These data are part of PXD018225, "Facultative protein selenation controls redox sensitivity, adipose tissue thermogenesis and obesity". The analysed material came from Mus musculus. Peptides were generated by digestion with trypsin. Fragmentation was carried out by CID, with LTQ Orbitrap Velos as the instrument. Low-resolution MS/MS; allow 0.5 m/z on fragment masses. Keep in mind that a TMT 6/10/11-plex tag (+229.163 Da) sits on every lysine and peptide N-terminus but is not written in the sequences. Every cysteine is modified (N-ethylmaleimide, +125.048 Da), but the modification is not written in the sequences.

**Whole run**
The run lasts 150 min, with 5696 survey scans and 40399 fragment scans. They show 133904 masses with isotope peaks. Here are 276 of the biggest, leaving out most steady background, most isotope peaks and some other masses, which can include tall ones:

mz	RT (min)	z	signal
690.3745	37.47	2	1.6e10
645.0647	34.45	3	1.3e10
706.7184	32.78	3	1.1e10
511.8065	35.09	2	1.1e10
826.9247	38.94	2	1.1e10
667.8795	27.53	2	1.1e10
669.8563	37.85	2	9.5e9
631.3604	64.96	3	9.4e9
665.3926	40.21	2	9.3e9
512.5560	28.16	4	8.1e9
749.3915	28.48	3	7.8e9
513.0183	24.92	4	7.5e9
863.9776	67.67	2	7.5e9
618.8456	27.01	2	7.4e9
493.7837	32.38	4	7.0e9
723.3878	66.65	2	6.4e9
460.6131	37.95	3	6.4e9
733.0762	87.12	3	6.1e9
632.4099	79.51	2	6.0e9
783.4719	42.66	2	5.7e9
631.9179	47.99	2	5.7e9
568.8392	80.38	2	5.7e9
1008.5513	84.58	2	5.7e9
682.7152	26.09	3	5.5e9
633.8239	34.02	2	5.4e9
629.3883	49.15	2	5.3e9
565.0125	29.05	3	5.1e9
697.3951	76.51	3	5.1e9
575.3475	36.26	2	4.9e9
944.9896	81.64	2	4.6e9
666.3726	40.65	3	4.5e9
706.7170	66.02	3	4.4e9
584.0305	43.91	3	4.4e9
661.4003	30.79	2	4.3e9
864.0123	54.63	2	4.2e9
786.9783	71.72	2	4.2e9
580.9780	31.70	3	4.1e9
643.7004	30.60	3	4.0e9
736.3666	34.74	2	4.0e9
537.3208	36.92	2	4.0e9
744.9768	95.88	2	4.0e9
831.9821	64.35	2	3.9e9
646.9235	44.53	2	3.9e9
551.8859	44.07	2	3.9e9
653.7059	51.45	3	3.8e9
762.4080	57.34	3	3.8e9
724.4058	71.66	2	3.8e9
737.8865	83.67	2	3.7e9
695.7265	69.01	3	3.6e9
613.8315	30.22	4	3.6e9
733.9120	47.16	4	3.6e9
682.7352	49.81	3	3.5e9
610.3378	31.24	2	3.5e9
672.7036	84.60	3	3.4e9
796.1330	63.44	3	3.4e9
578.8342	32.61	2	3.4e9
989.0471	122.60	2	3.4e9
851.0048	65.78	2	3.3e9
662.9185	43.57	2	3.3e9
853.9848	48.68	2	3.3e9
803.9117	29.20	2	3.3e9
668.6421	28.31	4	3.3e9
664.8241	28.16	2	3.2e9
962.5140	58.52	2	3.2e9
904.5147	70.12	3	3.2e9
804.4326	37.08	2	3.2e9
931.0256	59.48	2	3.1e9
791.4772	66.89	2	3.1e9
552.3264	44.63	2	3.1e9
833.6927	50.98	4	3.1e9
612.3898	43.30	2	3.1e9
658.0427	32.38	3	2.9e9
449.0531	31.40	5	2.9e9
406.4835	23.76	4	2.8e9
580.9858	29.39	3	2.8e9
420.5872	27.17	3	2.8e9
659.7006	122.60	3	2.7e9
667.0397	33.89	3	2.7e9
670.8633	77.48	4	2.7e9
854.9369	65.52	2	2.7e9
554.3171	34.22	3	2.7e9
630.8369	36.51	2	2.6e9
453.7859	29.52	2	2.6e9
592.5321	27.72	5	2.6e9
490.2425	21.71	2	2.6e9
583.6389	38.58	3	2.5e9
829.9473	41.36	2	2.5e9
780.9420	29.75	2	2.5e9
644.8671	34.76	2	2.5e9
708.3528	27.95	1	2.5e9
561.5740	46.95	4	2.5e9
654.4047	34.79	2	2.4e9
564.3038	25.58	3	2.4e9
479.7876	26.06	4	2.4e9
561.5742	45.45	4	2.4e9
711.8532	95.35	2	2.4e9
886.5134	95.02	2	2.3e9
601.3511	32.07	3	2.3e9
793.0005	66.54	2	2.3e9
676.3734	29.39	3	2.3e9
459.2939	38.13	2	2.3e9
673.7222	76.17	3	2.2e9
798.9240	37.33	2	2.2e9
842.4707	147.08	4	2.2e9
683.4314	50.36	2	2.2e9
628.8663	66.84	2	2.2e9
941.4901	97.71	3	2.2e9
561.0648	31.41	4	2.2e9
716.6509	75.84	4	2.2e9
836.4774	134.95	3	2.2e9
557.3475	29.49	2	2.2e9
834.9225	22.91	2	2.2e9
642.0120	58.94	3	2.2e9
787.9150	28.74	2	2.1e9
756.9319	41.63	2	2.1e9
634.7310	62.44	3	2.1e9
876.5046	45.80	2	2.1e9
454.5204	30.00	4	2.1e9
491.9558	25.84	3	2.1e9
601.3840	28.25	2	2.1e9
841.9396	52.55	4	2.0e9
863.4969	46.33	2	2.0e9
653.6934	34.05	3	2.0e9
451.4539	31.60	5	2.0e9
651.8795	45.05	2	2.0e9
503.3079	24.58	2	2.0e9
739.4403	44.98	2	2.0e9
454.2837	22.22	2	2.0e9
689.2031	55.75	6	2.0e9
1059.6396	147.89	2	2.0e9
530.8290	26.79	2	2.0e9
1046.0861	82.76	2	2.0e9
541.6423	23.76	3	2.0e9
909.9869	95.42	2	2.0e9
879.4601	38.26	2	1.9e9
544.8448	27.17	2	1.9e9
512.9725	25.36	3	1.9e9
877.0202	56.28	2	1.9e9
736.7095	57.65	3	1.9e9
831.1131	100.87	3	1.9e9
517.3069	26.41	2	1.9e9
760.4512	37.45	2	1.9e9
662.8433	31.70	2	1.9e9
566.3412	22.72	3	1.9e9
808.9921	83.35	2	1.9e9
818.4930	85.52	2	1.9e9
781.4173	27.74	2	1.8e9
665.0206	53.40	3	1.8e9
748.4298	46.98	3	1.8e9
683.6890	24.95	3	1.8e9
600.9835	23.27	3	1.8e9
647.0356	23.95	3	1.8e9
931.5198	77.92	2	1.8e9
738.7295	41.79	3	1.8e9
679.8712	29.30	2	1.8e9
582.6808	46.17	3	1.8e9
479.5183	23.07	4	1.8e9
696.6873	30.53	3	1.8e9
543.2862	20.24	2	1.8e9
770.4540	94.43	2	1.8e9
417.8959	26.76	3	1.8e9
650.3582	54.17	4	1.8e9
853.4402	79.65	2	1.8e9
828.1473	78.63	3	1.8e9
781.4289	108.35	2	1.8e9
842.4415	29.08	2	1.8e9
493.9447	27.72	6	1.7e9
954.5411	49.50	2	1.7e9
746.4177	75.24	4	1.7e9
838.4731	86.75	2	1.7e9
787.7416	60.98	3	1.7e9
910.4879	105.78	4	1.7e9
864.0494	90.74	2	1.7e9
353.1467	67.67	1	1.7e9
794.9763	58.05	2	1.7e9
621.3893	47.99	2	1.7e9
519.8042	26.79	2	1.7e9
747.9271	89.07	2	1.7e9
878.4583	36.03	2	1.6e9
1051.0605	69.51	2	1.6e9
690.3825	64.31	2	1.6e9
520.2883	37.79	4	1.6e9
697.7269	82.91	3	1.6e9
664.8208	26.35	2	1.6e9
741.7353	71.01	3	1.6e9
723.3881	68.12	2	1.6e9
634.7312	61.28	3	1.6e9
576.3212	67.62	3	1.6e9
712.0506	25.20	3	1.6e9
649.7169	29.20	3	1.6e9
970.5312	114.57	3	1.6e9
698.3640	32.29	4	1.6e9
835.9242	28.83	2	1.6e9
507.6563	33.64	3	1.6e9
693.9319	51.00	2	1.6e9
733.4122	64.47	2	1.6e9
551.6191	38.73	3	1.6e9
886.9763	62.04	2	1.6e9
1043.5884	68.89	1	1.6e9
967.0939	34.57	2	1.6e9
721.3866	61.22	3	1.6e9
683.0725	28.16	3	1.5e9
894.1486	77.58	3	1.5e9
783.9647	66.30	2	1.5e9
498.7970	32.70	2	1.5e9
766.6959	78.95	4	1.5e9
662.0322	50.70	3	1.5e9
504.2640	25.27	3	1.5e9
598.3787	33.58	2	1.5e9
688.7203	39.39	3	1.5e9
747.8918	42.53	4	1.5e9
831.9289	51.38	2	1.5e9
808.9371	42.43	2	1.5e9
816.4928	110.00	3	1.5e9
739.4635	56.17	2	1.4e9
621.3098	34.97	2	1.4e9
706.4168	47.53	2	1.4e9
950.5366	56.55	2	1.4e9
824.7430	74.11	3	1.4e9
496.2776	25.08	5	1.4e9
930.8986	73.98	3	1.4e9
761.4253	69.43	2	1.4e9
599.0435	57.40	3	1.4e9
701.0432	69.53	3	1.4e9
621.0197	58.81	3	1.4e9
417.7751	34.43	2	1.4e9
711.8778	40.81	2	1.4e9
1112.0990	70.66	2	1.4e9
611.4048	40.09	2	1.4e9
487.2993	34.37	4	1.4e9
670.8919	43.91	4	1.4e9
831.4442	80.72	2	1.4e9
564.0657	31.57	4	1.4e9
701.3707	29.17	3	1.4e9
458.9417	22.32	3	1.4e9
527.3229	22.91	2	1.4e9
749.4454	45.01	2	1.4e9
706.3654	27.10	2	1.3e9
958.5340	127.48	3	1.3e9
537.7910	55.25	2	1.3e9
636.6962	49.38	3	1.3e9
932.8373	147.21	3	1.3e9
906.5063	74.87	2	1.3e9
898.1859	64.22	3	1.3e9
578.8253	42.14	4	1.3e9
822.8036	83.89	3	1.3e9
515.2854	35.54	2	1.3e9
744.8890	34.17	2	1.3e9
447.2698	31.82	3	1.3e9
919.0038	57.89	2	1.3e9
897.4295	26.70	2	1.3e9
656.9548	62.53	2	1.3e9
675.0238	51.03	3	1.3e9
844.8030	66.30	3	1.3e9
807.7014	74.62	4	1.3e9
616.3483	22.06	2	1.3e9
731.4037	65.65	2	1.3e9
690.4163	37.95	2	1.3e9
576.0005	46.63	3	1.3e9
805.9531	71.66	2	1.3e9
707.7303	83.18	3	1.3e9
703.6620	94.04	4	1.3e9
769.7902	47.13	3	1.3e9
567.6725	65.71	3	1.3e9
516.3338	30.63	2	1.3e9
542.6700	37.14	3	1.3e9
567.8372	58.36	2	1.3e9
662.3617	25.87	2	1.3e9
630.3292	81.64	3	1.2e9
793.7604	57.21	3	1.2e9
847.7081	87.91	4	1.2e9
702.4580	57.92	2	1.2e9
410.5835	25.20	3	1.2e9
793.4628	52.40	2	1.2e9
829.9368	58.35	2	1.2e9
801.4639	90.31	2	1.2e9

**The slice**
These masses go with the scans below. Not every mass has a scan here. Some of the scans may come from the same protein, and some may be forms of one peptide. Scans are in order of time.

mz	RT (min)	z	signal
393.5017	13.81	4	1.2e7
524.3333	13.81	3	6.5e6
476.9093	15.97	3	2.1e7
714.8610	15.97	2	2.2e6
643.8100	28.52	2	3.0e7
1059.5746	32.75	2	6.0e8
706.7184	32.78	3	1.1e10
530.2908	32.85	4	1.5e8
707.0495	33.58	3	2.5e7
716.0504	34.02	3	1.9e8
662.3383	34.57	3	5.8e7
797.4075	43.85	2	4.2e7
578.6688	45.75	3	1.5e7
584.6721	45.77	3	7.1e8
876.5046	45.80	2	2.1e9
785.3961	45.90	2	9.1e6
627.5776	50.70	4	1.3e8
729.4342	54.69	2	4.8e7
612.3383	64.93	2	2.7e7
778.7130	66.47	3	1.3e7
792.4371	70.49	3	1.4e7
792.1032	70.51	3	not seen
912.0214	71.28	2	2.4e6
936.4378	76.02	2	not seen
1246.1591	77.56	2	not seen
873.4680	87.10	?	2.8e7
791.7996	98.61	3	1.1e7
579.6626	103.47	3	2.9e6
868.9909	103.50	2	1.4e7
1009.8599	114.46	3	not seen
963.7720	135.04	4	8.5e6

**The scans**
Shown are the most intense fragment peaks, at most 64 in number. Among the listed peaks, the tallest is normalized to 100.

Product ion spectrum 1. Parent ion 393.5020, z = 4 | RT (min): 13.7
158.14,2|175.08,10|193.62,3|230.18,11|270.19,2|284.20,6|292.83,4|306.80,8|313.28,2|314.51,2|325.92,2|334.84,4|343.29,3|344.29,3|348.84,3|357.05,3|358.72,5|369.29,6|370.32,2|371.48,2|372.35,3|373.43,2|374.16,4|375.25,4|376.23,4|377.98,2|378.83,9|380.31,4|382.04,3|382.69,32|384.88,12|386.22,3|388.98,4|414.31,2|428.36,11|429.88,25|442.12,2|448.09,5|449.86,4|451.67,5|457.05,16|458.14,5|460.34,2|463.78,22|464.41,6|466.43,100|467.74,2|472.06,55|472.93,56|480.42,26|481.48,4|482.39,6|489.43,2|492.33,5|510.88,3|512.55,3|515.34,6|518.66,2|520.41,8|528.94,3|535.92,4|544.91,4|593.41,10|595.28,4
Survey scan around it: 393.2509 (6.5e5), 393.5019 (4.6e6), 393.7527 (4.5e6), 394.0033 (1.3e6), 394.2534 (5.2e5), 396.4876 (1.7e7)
Sequence: RPETAAALKR
Chance of being right: 99%
Protein: Small ribosomal subunit protein bS6m (Mrps6, P58064)
Peak labels:
ion	m/z
y1	175.08
y6^2	429.88
y7^2	480.42
y9^2	593.41
b1	386.22
b3^2	306.80
b6^2	428.36
b7^2	463.78
b9^3	466.43

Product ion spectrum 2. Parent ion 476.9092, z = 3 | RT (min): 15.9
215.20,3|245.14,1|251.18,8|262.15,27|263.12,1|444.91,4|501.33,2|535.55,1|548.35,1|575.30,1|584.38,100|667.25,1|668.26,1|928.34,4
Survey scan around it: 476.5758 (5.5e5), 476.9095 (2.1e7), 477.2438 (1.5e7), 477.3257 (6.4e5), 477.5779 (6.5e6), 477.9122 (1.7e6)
Sequence: RDPYSFGDSR
Chance of being right: 90%
Protein: Nuclear receptor coactivator 5 (Ncoa5, Q91W39)
Peak labels:
ion	m/z
y2	262.15
y8	928.34
b2	501.33
b2^2	251.18
b8^2	584.38

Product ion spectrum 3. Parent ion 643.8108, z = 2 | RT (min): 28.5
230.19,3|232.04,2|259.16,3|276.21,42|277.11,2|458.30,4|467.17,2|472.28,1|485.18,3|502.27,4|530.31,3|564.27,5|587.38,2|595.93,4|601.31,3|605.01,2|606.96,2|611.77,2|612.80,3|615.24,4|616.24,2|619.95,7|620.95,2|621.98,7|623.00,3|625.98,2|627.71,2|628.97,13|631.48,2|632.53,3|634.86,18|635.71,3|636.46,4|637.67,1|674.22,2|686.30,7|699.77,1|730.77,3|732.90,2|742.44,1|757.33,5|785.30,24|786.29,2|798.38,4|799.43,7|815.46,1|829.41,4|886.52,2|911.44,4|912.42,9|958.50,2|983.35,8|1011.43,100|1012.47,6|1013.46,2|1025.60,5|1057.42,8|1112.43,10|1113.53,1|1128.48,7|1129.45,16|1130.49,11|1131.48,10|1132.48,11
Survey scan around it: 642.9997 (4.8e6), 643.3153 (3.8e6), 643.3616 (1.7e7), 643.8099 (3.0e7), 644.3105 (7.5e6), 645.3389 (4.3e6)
Sequence: CCVPETR
Chance of being right: 95%
Protein: Neurolysin, mitochondrial (Nln, Q91YP2) (or a close relative)
Peak labels:
ion	m/z
y2	276.21
y4	502.27
y5	601.31
y6	829.41
b1	458.30
b2	686.30
b3	785.30
b5	1011.43
b6	1112.43
y2-NH3	259.16
y4-NH3	485.18
a3	757.33
precursor-H2O^2	634.86
b3+i	786.29
b5+i	1012.47
b6+i	1113.53

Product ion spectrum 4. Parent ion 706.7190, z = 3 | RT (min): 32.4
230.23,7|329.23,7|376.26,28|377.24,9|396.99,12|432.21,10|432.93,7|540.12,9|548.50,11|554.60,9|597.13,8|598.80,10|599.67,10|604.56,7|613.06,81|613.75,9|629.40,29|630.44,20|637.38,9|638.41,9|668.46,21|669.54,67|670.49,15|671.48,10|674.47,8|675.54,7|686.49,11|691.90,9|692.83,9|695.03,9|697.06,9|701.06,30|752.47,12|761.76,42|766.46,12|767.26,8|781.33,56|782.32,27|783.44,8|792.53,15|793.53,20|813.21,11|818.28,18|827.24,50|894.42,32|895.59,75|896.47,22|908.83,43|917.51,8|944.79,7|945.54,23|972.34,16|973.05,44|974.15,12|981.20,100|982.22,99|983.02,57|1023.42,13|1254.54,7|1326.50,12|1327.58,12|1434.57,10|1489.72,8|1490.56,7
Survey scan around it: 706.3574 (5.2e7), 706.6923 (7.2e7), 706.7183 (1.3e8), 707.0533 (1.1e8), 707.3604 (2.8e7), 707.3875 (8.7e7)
Sequence: VLSRPNAQELPSMYQR
Chance of being right: 99%
Protein: Prohibitin-2 (Phb2, O35129)
Peak labels:
ion	m/z
y4	597.13
y6	781.33
y7	894.42
y8	1023.42
y15^2	895.59
b1	329.23
b8^2	548.50
b9^2	613.06
b10^2	669.54
b12^2	761.76
b13^2	827.24
b14^2	908.83
b15^2	972.34
b12-H2O^2	752.47
precursor-H2O^3	701.06

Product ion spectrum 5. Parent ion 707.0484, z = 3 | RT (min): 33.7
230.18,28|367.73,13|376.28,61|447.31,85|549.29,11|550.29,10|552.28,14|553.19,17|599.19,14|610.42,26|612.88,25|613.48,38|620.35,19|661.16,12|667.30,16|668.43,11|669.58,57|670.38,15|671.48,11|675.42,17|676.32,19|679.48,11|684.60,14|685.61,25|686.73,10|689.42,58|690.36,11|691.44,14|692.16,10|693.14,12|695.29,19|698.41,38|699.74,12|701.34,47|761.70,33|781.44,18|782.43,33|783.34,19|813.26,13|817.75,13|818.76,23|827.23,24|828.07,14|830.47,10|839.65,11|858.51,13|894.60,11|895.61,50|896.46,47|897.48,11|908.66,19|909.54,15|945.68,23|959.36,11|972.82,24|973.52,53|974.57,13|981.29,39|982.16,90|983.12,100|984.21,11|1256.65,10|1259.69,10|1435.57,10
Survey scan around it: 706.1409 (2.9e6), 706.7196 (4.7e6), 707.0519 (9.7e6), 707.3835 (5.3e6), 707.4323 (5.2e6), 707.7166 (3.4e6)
Sequence: VLSRPN[+0.9840]AQELPSMYQR
Chance of being right: 45%
Not ruled out: VLSR[+0.9840]PNAQELPSMYQR - 20%; VLSRPNAQ[+0.9840]ELPSMYQR - 15%
The site of the modification is ambiguous.
Protein: Prohibitin-2 (Phb2, O35129)
Peak labels (first sequence):
ion	m/z
y6	781.44
y7	894.60
y11^2	669.58
y14^2	839.65
y15^2	895.61
b4	685.61
b5	782.43
b8^2	549.29
b9^2	613.48
b12^2	761.70
y5-NH3 or b4-H2O	667.30
precursor-H2O^3	701.34
b4+i	686.73
b5+i	783.34

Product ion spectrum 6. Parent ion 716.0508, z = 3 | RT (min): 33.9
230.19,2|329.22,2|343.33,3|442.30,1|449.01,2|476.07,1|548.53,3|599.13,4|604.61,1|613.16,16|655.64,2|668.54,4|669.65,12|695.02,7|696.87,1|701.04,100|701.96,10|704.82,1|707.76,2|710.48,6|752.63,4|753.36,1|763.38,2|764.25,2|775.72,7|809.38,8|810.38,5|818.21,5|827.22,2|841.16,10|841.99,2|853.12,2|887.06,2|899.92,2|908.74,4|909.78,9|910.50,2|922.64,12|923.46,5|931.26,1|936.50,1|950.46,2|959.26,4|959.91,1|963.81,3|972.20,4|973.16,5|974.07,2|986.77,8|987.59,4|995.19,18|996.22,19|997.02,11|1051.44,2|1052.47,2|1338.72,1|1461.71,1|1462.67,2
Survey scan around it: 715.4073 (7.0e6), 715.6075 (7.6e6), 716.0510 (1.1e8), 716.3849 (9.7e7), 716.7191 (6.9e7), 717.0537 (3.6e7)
Against scan 4, this peptide measures about 28.00 Da heavier. Shared peaks include that scan's b8^2, b9^2 and b10^2. Shifted by that mass, divided by the ion's charge: that scan's b12^2 to 775.72, b13^2 to 841.16, b15^2 to 986.77, y6 to 809.38, y8 to 1051.44.
Sequence: VLSRPNAQELPS[+27.9949]MYQR
Chance of being right: 85%
Protein: Prohibitin-2 (Phb2, O35129)
Peak labels:
ion	m/z
y6	809.38
y8	1051.44
y12	1461.71
y14^2	853.12
y15^2	909.78
b4^2	343.33
b8^2	548.53
b9^2	613.16
b10^2	669.65
b12^2	775.72
b13^2	841.16
b15^2	986.77
b4-NH3	668.54
b14^2 or y7	922.64
y6+i	810.38

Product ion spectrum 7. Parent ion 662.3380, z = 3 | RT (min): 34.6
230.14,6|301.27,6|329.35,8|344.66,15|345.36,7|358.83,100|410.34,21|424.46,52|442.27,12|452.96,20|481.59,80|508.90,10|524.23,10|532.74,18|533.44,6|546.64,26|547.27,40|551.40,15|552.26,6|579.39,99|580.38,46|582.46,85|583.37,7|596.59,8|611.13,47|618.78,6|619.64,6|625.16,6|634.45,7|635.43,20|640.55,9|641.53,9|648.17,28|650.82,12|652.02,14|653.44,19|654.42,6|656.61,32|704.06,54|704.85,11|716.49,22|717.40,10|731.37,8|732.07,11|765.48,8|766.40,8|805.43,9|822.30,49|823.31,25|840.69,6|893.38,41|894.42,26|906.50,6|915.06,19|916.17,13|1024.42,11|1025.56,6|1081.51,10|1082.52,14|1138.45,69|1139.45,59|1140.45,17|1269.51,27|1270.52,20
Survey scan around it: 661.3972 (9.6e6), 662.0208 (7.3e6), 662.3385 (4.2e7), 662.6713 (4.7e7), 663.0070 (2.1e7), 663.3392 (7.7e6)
Sequence: VLHHMGGMAGLQSMMR
Chance of being right: 99%
Protein: Signal recognition particle subunit SRP54 (Srp54, P14576)
Peak labels:
ion	m/z
y4	524.23
y6	765.48
y7	822.30
y8	893.38
y9	1024.42
y10	1081.51
y11	1138.45
y12	1269.51
y12^2	635.43
y13^2	704.06
b2	442.27
b3	579.39
b4	716.49
b4^2	358.83
b5^2	424.46
b6^2	452.96
b7^2	481.59
b8^2	547.27
b9^2	582.46
b10^2	611.13
b12^2	731.37
b14^2	840.69
a1	301.27
a3	551.40
y10-NH3^2 or y10-H2O^2	532.74
precursor-H2O^3	656.61
b3+i	580.38
b4+i	717.40
y7+i	823.31
y8+i	894.42
y9+i	1025.56
y11+i	1139.45
y12+i	1270.52

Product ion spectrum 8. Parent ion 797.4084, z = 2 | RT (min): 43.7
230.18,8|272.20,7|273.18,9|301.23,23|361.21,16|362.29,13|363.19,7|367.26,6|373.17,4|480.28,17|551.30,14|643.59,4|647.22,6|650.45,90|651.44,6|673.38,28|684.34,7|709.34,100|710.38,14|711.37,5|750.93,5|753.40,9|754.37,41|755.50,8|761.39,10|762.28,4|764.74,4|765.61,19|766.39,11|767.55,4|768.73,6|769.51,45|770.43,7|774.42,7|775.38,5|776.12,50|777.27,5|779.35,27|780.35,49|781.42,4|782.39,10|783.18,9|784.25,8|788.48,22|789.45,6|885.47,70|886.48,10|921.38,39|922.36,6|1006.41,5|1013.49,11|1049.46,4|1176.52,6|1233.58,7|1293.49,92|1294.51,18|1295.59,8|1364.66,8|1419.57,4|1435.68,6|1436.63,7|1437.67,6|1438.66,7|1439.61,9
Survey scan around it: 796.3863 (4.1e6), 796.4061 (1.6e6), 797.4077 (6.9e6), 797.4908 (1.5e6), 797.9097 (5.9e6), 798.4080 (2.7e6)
Sequence: APFQPDGAYGWR
Chance of being right: 99%
Protein: Tripartite motif-containing protein 14 (Trim14, Q8BVW3)
Peak labels:
ion	m/z
y2	361.21
y6	709.34
y8	921.38
y9	1049.46
y11	1293.49
y11^2	647.22
b1	301.23
b4	673.38
b5	770.43
b6	885.47
b8	1013.49
b9	1176.52
b10	1233.58
b11	1419.57
b5-NH3	753.40
a1	273.18
precursor-H2O^2	788.48
y6+i	710.38
b6+i	886.48
y8+i	922.36
y11+i	1294.51

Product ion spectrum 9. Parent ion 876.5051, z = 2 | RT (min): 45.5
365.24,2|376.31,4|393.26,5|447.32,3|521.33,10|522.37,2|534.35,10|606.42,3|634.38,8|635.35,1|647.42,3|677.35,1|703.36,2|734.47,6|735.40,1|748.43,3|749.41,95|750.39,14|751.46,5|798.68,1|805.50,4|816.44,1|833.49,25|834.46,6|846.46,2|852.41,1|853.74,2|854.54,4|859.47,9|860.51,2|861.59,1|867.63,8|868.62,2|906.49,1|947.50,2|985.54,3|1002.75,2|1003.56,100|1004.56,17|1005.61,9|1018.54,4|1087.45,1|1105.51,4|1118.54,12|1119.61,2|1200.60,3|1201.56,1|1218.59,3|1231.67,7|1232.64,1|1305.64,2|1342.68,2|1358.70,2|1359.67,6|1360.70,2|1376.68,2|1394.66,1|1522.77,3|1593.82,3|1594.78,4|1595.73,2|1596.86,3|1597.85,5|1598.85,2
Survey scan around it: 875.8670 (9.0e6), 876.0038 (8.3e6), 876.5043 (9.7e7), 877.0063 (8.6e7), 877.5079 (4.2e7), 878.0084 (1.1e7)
Sequence: YQLDPTASISAK
Chance of being right: 99%
Protein: Non-selective voltage-gated ion channel VDAC2 (Vdac2, Q60930)
Peak labels:
ion	m/z
y1	376.31
y2	447.32
y3	534.35
y4	647.42
y5	734.47
y6	805.50
y8	1003.56
y9	1118.54
y10	1231.67
b1	393.26
b2	521.33
b3	634.38
b4	749.41
b5	846.46
b6	947.50
b7	1018.54
b8	1105.51
b9	1218.59
b10	1305.64
b11	1376.68
y8-H2O	985.54
y11-NH3	1342.68
b9-H2O	1200.60
b11-H2O	1358.70
b11-NH3	1359.67
a1	365.24
a3	606.42
precursor-H2O^2	867.63
b2+i	522.37
b3+i	635.35
y5+i	735.40
b4+i	750.39
y8+i	1004.56
y9+i	1119.61
y10+i	1232.64
b11-NH3+i	1360.70

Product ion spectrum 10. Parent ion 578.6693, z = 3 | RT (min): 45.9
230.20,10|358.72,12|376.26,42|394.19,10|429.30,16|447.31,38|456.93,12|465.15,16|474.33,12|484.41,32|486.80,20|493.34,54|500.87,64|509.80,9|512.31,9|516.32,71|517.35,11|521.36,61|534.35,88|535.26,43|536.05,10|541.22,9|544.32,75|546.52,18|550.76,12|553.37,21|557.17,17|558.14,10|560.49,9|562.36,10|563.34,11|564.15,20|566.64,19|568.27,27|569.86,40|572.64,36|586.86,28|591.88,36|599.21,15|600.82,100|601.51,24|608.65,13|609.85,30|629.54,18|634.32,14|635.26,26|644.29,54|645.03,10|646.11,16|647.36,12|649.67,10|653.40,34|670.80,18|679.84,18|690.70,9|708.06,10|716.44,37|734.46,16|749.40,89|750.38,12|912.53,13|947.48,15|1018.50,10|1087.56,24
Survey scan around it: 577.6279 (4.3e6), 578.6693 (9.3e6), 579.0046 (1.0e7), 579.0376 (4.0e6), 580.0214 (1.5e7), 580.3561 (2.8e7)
Sequence: unidentified

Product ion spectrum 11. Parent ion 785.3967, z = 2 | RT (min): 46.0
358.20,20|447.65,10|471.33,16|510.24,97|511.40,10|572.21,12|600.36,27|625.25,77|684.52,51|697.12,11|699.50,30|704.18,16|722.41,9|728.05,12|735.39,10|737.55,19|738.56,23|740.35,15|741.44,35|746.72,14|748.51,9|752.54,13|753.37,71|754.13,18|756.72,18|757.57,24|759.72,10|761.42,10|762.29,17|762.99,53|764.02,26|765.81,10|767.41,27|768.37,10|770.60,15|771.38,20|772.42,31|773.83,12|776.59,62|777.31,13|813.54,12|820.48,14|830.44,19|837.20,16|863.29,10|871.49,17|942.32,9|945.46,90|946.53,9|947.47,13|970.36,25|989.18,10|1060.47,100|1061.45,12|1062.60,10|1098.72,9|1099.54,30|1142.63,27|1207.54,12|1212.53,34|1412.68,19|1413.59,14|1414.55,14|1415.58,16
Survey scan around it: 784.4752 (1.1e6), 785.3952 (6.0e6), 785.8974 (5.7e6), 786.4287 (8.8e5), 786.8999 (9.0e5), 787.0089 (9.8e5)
Sequence: QIEVMDDFSTR
Chance of being right: 99%
Protein: Tripartite motif-containing protein 14 (Trim14, Q8BVW3)
Peak labels:
ion	m/z
y4	510.24
y5	625.25
y6	740.35
y8	970.36
y9	1099.54
y10	1212.53
b1	358.20
b2	471.33
b3	600.36
b4	699.50
b5	830.44
b6	945.46
b7	1060.47
b8	1207.54
precursor-H2O^2	776.59
y4+i	511.40
b6+i	946.53
b7+i	1061.45

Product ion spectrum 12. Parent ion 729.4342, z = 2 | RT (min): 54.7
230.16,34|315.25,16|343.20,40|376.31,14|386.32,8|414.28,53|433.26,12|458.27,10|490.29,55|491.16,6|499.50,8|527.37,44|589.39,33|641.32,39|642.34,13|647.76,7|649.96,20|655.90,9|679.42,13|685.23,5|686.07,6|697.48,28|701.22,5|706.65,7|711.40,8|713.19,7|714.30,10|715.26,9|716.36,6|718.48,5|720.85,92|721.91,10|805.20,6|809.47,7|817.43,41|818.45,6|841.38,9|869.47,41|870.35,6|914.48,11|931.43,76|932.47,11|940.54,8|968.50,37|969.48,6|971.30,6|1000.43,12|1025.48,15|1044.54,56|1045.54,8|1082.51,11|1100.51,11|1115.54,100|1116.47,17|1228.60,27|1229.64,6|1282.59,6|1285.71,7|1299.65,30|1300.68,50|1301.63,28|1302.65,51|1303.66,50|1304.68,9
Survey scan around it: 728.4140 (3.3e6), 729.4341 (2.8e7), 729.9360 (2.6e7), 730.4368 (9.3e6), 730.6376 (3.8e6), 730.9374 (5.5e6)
Sequence: LALNCVGGK
Chance of being right: 99%
Protein: Enoyl-[acyl-carrier-protein] reductase, mitochondrial (Mecr, Q9DCS3)
Peak labels:
ion	m/z
y1	376.31
y2	433.26
y3	490.29
y4	589.39
y5	817.43
y6	931.43
y7	1044.54
y8	1115.54
b1	343.20
b2	414.28
b3	527.37
b4	641.32
b5	869.47
b6	968.50
b7	1025.48
b8	1082.51
y6-NH3	914.48
a1	315.25
a2	386.32
a3	499.50
a6	940.54
y3+i	491.16
b4+i	642.34
y5+i	818.45
b5+i	870.35
y6+i	932.47
b6+i	969.48
y7+i	1045.54
y8+i	1116.47

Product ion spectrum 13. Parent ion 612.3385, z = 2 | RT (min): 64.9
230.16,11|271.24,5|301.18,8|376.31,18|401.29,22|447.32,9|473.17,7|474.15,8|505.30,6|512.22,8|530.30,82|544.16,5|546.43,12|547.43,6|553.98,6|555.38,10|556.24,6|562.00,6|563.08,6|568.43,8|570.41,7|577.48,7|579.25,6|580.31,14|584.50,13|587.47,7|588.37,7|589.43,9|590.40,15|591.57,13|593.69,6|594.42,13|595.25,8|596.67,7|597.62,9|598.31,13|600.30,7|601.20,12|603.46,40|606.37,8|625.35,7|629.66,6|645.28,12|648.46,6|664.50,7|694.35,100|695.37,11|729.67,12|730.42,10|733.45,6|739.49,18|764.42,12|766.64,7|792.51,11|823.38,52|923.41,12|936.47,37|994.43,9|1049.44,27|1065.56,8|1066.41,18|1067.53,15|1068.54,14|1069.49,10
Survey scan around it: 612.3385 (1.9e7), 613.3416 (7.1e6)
Sequence: AMFDEILR
Chance of being right: 99%
Protein: HCLS1-binding protein 3 (Hs1bp3, Q3TC93)
Peak labels:
ion	m/z
y3	401.29
y4	530.30
y5	645.28
y6	792.51
y7	923.41
b1	301.18
b3	579.25
b4	694.35
b5	823.38
b6	936.47
b7	1049.44
y2-NH3	271.24
y4-H2O	512.22
precursor-H2O^2	603.46
b4+i	695.37

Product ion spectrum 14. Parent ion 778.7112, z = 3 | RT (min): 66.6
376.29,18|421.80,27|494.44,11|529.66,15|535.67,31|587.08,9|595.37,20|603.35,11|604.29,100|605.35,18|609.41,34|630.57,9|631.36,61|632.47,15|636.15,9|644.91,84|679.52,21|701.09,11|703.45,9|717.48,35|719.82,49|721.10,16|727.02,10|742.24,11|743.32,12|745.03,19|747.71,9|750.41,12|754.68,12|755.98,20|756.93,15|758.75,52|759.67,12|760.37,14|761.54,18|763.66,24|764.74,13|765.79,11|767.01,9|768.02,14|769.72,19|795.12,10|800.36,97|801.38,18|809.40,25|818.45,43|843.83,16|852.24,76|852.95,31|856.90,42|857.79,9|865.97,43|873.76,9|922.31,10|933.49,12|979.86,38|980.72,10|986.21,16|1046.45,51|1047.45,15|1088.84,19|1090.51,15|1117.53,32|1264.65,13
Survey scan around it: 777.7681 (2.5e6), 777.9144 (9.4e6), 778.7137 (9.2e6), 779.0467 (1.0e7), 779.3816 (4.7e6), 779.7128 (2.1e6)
Sequence: TYHPNCFACTICK
Chance of being right: 99%
Protein: Actin-binding LIM protein 1 (Ablim1, Q8K4G5)
Peak labels:
ion	m/z
y1	376.29
y2	604.29
y3	717.48
y4	818.45
y5	1046.45
y6	1117.53
y7	1264.65
y10^2	852.24
b3	631.36
b5^2	421.80
b6^2	535.67
b7^2	609.41
b8^2	644.91
b9^2	758.75
b10^2	809.40
b11^2	865.97
b12^2	979.86
b11-H2O^2	856.90
a3	603.35
y2+i	605.35
b3+i	632.47
y5+i	1047.45

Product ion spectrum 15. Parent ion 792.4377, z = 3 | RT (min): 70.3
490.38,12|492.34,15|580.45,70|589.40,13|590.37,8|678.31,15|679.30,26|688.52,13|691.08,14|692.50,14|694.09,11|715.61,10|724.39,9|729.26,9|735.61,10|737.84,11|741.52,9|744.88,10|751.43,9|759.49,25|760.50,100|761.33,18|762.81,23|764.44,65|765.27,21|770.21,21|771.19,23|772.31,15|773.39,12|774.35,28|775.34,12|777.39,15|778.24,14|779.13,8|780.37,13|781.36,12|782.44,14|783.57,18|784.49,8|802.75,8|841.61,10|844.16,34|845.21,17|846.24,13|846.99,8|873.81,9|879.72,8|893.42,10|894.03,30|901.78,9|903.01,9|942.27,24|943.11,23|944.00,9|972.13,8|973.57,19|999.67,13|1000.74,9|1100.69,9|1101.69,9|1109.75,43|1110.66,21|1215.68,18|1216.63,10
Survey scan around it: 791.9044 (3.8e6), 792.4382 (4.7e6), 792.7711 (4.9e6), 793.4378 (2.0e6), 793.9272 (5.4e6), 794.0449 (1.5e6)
Sequence: FDAERPVDCSVIVVNK picked at isotope +1
Chance of being right: 99%
Protein: Nuclear receptor coactivator 5 (Ncoa5, Q91W39)
Peak labels:
ion	m/z
y2	490.38
y3	589.40
y4	688.52
y8	1215.68
y10^2	715.61
y14^2	942.27
y15^2	999.67
b2	492.34
b8^2	580.45
b10^2	737.84
b12^2	844.16
b13^2	893.42
y5-H2O	783.57
y8+i	1216.63

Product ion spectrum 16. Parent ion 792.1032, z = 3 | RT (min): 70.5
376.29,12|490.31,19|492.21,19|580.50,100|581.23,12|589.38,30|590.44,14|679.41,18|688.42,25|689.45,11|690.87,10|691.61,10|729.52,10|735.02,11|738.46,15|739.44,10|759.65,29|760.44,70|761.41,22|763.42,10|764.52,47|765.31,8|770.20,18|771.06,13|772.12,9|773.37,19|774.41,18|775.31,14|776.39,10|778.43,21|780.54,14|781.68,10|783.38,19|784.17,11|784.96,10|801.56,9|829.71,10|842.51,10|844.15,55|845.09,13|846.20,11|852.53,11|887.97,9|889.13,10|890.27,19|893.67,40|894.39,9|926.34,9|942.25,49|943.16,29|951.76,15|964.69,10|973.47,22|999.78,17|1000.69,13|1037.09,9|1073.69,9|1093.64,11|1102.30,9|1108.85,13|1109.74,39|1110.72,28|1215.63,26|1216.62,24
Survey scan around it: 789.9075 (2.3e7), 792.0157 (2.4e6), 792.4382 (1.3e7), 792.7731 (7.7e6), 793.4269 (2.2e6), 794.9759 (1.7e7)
Sequence: FDAERPVDCSVIVVNK
Chance of being right: 90%
Protein: Nuclear receptor coactivator 5 (Ncoa5, Q91W39)
Peak labels:
ion	m/z
y1	376.29
y2	490.31
y3	589.38
y4	688.42
y5	801.56
y8	1215.63
y14^2	942.25
b2	492.21
b8^2	580.50
b12^2	844.15
b13^2	893.67
y3+i	590.44
y4+i	689.45
y8+i	1216.62

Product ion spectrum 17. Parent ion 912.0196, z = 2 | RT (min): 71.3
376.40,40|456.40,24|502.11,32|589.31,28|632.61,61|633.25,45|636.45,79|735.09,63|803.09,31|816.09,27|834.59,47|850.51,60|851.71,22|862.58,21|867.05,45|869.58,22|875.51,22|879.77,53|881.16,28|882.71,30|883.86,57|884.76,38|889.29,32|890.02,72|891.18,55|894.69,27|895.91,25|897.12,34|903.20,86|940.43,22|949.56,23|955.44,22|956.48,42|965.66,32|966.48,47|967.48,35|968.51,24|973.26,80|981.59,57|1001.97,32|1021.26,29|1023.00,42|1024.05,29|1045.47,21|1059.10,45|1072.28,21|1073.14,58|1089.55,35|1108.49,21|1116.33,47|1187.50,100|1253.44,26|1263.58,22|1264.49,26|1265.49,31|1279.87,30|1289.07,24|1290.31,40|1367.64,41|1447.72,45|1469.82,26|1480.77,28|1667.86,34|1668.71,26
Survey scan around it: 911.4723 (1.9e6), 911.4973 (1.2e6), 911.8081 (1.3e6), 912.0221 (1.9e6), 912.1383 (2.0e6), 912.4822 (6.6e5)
Sequence: LINSNSDVDFLK
Chance of being right: 99%
Protein: Sorting nexin-25 (Snx25, Q3ZT31)
Peak labels:
ion	m/z
y1	376.40
y3	636.45
y5	850.51
y6	965.66
y9	1253.44
y10	1367.64
y11	1480.77
b2	456.40
b9	1187.50
b11	1447.72
b7-H2O	955.44
precursor-H2O^2	903.20

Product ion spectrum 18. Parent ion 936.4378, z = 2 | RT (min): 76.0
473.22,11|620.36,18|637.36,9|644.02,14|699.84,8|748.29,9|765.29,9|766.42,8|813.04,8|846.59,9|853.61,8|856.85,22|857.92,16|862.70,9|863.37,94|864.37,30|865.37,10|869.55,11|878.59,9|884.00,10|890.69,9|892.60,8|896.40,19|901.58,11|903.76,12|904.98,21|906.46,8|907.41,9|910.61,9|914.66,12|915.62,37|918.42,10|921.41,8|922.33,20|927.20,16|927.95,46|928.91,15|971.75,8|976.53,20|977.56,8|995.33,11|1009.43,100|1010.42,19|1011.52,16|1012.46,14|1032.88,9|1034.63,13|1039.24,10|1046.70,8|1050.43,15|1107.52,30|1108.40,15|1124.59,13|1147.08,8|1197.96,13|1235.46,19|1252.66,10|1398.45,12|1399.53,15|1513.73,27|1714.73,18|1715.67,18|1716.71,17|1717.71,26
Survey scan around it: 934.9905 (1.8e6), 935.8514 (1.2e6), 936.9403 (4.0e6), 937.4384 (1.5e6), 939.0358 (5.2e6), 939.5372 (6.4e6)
Sequence: ENFQDLMQYCAR
Chance of being right: 99%
Protein: DNA polymerase subunit gamma-1 (Polg, P54099)
Peak labels:
ion	m/z
y4	637.36
y5	765.29
y6	896.40
y7	1009.43
y8	1124.59
y9	1252.66
y10	1399.53
y11	1513.73
b2	473.22
b3	620.36
b5	863.37
b6	976.53
b7	1107.52
b4 or y5-NH3	748.29
y9-NH3 or b8	1235.46
b5+i	864.37
b6+i	977.56
y7+i	1010.42
b7+i	1108.40

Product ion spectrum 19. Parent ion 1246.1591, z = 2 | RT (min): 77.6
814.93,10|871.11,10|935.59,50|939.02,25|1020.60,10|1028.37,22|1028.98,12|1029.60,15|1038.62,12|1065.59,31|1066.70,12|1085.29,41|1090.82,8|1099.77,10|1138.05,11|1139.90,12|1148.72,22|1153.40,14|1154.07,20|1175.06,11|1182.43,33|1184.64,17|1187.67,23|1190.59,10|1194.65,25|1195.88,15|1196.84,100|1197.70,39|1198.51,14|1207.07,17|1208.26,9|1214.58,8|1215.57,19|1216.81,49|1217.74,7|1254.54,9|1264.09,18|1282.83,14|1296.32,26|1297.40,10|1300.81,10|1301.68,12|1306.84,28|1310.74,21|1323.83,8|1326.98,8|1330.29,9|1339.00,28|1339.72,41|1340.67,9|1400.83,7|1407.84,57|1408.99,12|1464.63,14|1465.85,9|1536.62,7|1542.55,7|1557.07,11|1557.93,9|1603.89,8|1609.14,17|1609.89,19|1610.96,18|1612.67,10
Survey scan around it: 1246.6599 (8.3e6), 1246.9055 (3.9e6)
Sequence: none found

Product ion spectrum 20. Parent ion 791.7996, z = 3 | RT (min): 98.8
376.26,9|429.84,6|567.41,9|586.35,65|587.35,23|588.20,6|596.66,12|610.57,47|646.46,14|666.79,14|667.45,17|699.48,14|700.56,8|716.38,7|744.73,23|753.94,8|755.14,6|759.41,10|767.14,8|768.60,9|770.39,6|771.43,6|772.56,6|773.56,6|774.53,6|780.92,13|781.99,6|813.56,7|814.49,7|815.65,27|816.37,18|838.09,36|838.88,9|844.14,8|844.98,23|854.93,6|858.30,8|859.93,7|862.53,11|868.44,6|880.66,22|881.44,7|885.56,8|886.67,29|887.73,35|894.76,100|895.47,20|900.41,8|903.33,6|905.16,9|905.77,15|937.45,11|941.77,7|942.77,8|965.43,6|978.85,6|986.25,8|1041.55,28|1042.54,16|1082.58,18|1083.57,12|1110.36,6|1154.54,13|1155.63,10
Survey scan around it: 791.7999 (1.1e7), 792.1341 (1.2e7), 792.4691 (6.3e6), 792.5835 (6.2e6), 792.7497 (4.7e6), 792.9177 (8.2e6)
Sequence: NQLSTLPVHLCNLPLK
Chance of being right: 99%
Protein: DISP complex protein LRCH3 (Lrch3, Q8BVU0)
Peak labels:
ion	m/z
y1	376.26
y3	586.35
y4	699.48
y5	813.56
y6	1041.55
y7	1154.54
y8^2	646.46
y10^2	744.73
y13^2	895.47
b8	1082.58
b9^2	610.57
b10^2	666.79
b11^2	780.92
b12^2	838.09
b6-H2O	868.44
b7-H2O	965.43
b13-H2O^2	885.56
y3+i	587.35
y4+i	700.56
y6+i	1042.54
b8+i	1083.57
y7+i	1155.63

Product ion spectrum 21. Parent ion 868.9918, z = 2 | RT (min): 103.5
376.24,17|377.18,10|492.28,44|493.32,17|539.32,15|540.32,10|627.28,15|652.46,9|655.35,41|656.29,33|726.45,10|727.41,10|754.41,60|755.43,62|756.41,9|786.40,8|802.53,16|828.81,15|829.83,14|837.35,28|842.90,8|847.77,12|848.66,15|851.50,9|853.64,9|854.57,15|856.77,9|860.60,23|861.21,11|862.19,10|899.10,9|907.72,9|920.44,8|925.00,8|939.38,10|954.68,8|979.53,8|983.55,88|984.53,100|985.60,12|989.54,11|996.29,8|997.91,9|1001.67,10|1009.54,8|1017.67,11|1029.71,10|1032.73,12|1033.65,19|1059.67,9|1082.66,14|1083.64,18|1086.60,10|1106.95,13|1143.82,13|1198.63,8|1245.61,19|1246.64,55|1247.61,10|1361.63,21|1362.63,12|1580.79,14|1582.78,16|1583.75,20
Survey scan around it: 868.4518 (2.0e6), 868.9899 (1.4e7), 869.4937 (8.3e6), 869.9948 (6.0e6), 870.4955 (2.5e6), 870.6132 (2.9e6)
Sequence: FDYVPSFLYK
Chance of being right: 99%
Protein: Guanine nucleotide exchange protein SMCR8 (Smcr8, Q3UMB5)
Peak labels:
ion	m/z
y1	376.24
y2	539.32
y3	652.46
y6	983.55
y7	1082.66
y8	1245.61
b1	377.18
b2	492.28
b3	655.35
b4	754.41
b5	851.50
b8	1198.63
b9	1361.63
b6-H2O	920.44
a3	627.28
a4	726.45
b2+i	493.32
b9+i	1362.63

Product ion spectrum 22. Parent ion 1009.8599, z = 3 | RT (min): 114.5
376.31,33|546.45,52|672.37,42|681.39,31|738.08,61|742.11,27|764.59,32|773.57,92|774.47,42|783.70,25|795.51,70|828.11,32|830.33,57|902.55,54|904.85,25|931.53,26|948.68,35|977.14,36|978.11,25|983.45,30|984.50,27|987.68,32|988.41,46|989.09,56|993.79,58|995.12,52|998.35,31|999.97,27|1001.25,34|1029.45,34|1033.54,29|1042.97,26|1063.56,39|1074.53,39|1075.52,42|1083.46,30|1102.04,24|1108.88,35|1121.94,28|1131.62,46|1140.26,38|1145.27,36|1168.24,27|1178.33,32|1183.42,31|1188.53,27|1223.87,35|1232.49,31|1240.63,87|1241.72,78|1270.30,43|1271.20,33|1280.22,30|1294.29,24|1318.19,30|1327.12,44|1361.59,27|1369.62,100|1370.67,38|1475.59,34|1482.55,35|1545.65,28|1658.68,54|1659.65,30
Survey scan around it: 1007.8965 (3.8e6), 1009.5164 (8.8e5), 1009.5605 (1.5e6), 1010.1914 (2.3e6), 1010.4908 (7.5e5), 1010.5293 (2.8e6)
Sequence: WNTDNTLGTEIAIED[-18.0106]QICQGLK
Chance of being right: 35%
Protein: Non-selective voltage-gated ion channel VDAC2 (Vdac2, Q60930), if the peptide is right
Peak labels:
ion	m/z
y1	376.31
y3	546.45
y5	902.55
y8	1240.63
y9	1369.62
y10	1482.55
y10^2	742.11
b7	1074.53
b8	1131.62
b10	1361.59
b11^2	738.08
b12	1545.65
b12^2	773.57
b13	1658.68
b13^2	830.33
b17^2	1063.56
b20^2	1270.30
b21^2	1327.12
b12-H2O^2	764.59
b9 or b19-H2O^2	1232.49
y9+i	1370.67
b13+i	1659.65

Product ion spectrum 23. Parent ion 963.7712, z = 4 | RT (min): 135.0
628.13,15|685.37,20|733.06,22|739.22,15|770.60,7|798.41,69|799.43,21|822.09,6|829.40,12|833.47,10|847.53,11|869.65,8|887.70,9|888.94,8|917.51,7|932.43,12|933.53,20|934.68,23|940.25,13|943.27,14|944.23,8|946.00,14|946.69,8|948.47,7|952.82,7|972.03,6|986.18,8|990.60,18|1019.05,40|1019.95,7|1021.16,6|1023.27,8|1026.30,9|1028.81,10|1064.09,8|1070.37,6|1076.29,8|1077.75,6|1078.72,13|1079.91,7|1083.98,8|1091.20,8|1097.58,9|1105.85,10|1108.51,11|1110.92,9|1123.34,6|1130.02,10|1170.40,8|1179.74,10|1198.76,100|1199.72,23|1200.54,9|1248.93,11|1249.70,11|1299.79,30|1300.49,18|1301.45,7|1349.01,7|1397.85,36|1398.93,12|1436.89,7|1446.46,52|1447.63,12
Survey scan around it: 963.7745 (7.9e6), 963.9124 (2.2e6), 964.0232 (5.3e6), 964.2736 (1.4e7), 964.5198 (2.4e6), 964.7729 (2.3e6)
Sequence: VDIAGIYPPVTTPFTATAEVDYGKLEENLNR
Chance of being right: 99%
Protein: 4-hydroxy-2-oxoglutarate aldolase, mitochondrial (Hoga1, Q9DCU9)
Peak labels:
ion	m/z
y10^2	733.06
y15^2	990.60
y16^2	1026.30
y19^2	1198.76
y21^2	1299.79
y22^2	1349.01
y23^2	1397.85
y23^3	932.43
y24^2	1446.46
y25^3	1019.05
b5	685.37
b6	798.41
b18^2	1023.27
b19-H2O^2	1078.72
a7	933.53
b6+i	799.43

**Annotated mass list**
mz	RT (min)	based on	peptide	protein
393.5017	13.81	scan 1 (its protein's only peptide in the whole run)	RPETAAALKR	Mrps6 (rests on one peptide)
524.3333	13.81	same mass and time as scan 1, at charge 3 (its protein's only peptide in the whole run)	RPETAAALKR	Mrps6 (rests on one peptide)
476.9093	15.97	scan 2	RDPYSFGDSR	Ncoa5
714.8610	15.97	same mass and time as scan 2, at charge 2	RDPYSFGDSR	Ncoa5
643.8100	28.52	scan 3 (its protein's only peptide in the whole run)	CCVPETR	Nln (or a close relative) (rests on one peptide)
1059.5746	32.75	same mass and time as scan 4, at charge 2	VLSRPNAQELPSMYQR	Phb2
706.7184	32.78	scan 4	VLSRPNAQELPSMYQR	Phb2
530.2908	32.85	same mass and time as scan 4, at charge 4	VLSRPNAQELPSMYQR	Phb2
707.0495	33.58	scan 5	VLSRPN[+0.9840]AQELPSMYQR (site uncertain)	Phb2
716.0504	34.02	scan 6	VLSRPNAQELPS[+27.9949]MYQR	Phb2
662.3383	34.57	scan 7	VLHHMGGMAGLQSMMR	Srp54
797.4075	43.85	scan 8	APFQPDGAYGWR	Trim14
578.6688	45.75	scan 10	unlabelled	-
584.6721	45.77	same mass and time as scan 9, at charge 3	YQLDPTASISAK	Vdac2
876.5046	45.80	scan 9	YQLDPTASISAK	Vdac2
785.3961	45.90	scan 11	QIEVMDDFSTR	Trim14
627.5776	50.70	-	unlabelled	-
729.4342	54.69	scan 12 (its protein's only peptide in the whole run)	LALNCVGGK	Mecr (rests on one peptide)
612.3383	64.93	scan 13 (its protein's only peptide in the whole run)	AMFDEILR	Hs1bp3 (rests on one peptide)
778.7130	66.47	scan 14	TYHPNCFACTICK	Ablim1
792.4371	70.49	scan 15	FDAERPVDCSVIVVNK picked at isotope +1	Ncoa5
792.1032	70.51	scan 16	FDAERPVDCSVIVVNK	Ncoa5
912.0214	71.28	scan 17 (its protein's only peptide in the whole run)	LINSNSDVDFLK	Snx25 (rests on one peptide)
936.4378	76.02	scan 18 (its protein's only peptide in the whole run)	ENFQDLMQYCAR	Polg (rests on one peptide)
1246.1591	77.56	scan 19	unlabelled	-
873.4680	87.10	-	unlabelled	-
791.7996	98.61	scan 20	NQLSTLPVHLCNLPLK	Lrch3
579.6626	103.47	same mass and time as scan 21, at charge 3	FDYVPSFLYK	Smcr8
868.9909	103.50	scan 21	FDYVPSFLYK	Smcr8
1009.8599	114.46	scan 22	WNTDNTLGTEIAIED[-18.0106]QICQGLK (only a guess)	Vdac2, if the peptide is right
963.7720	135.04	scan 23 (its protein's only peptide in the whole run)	VDIAGIYPPVTTPFTATAEVDYGKLEENLNR	Hoga1 (rests on one peptide)

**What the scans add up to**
- Scans 2, 15 and 16: 2 peptides of Nuclear receptor coactivator 5 (Ncoa5, Q91W39). These scans cover residues 13-22 and 192-207 of its 579 residues.
- Scans 8 and 11: 2 peptides of Tripartite motif-containing protein 14 (Trim14, Q8BVW3). These scans cover residues 10-21 and 152-162 of its 440 residues.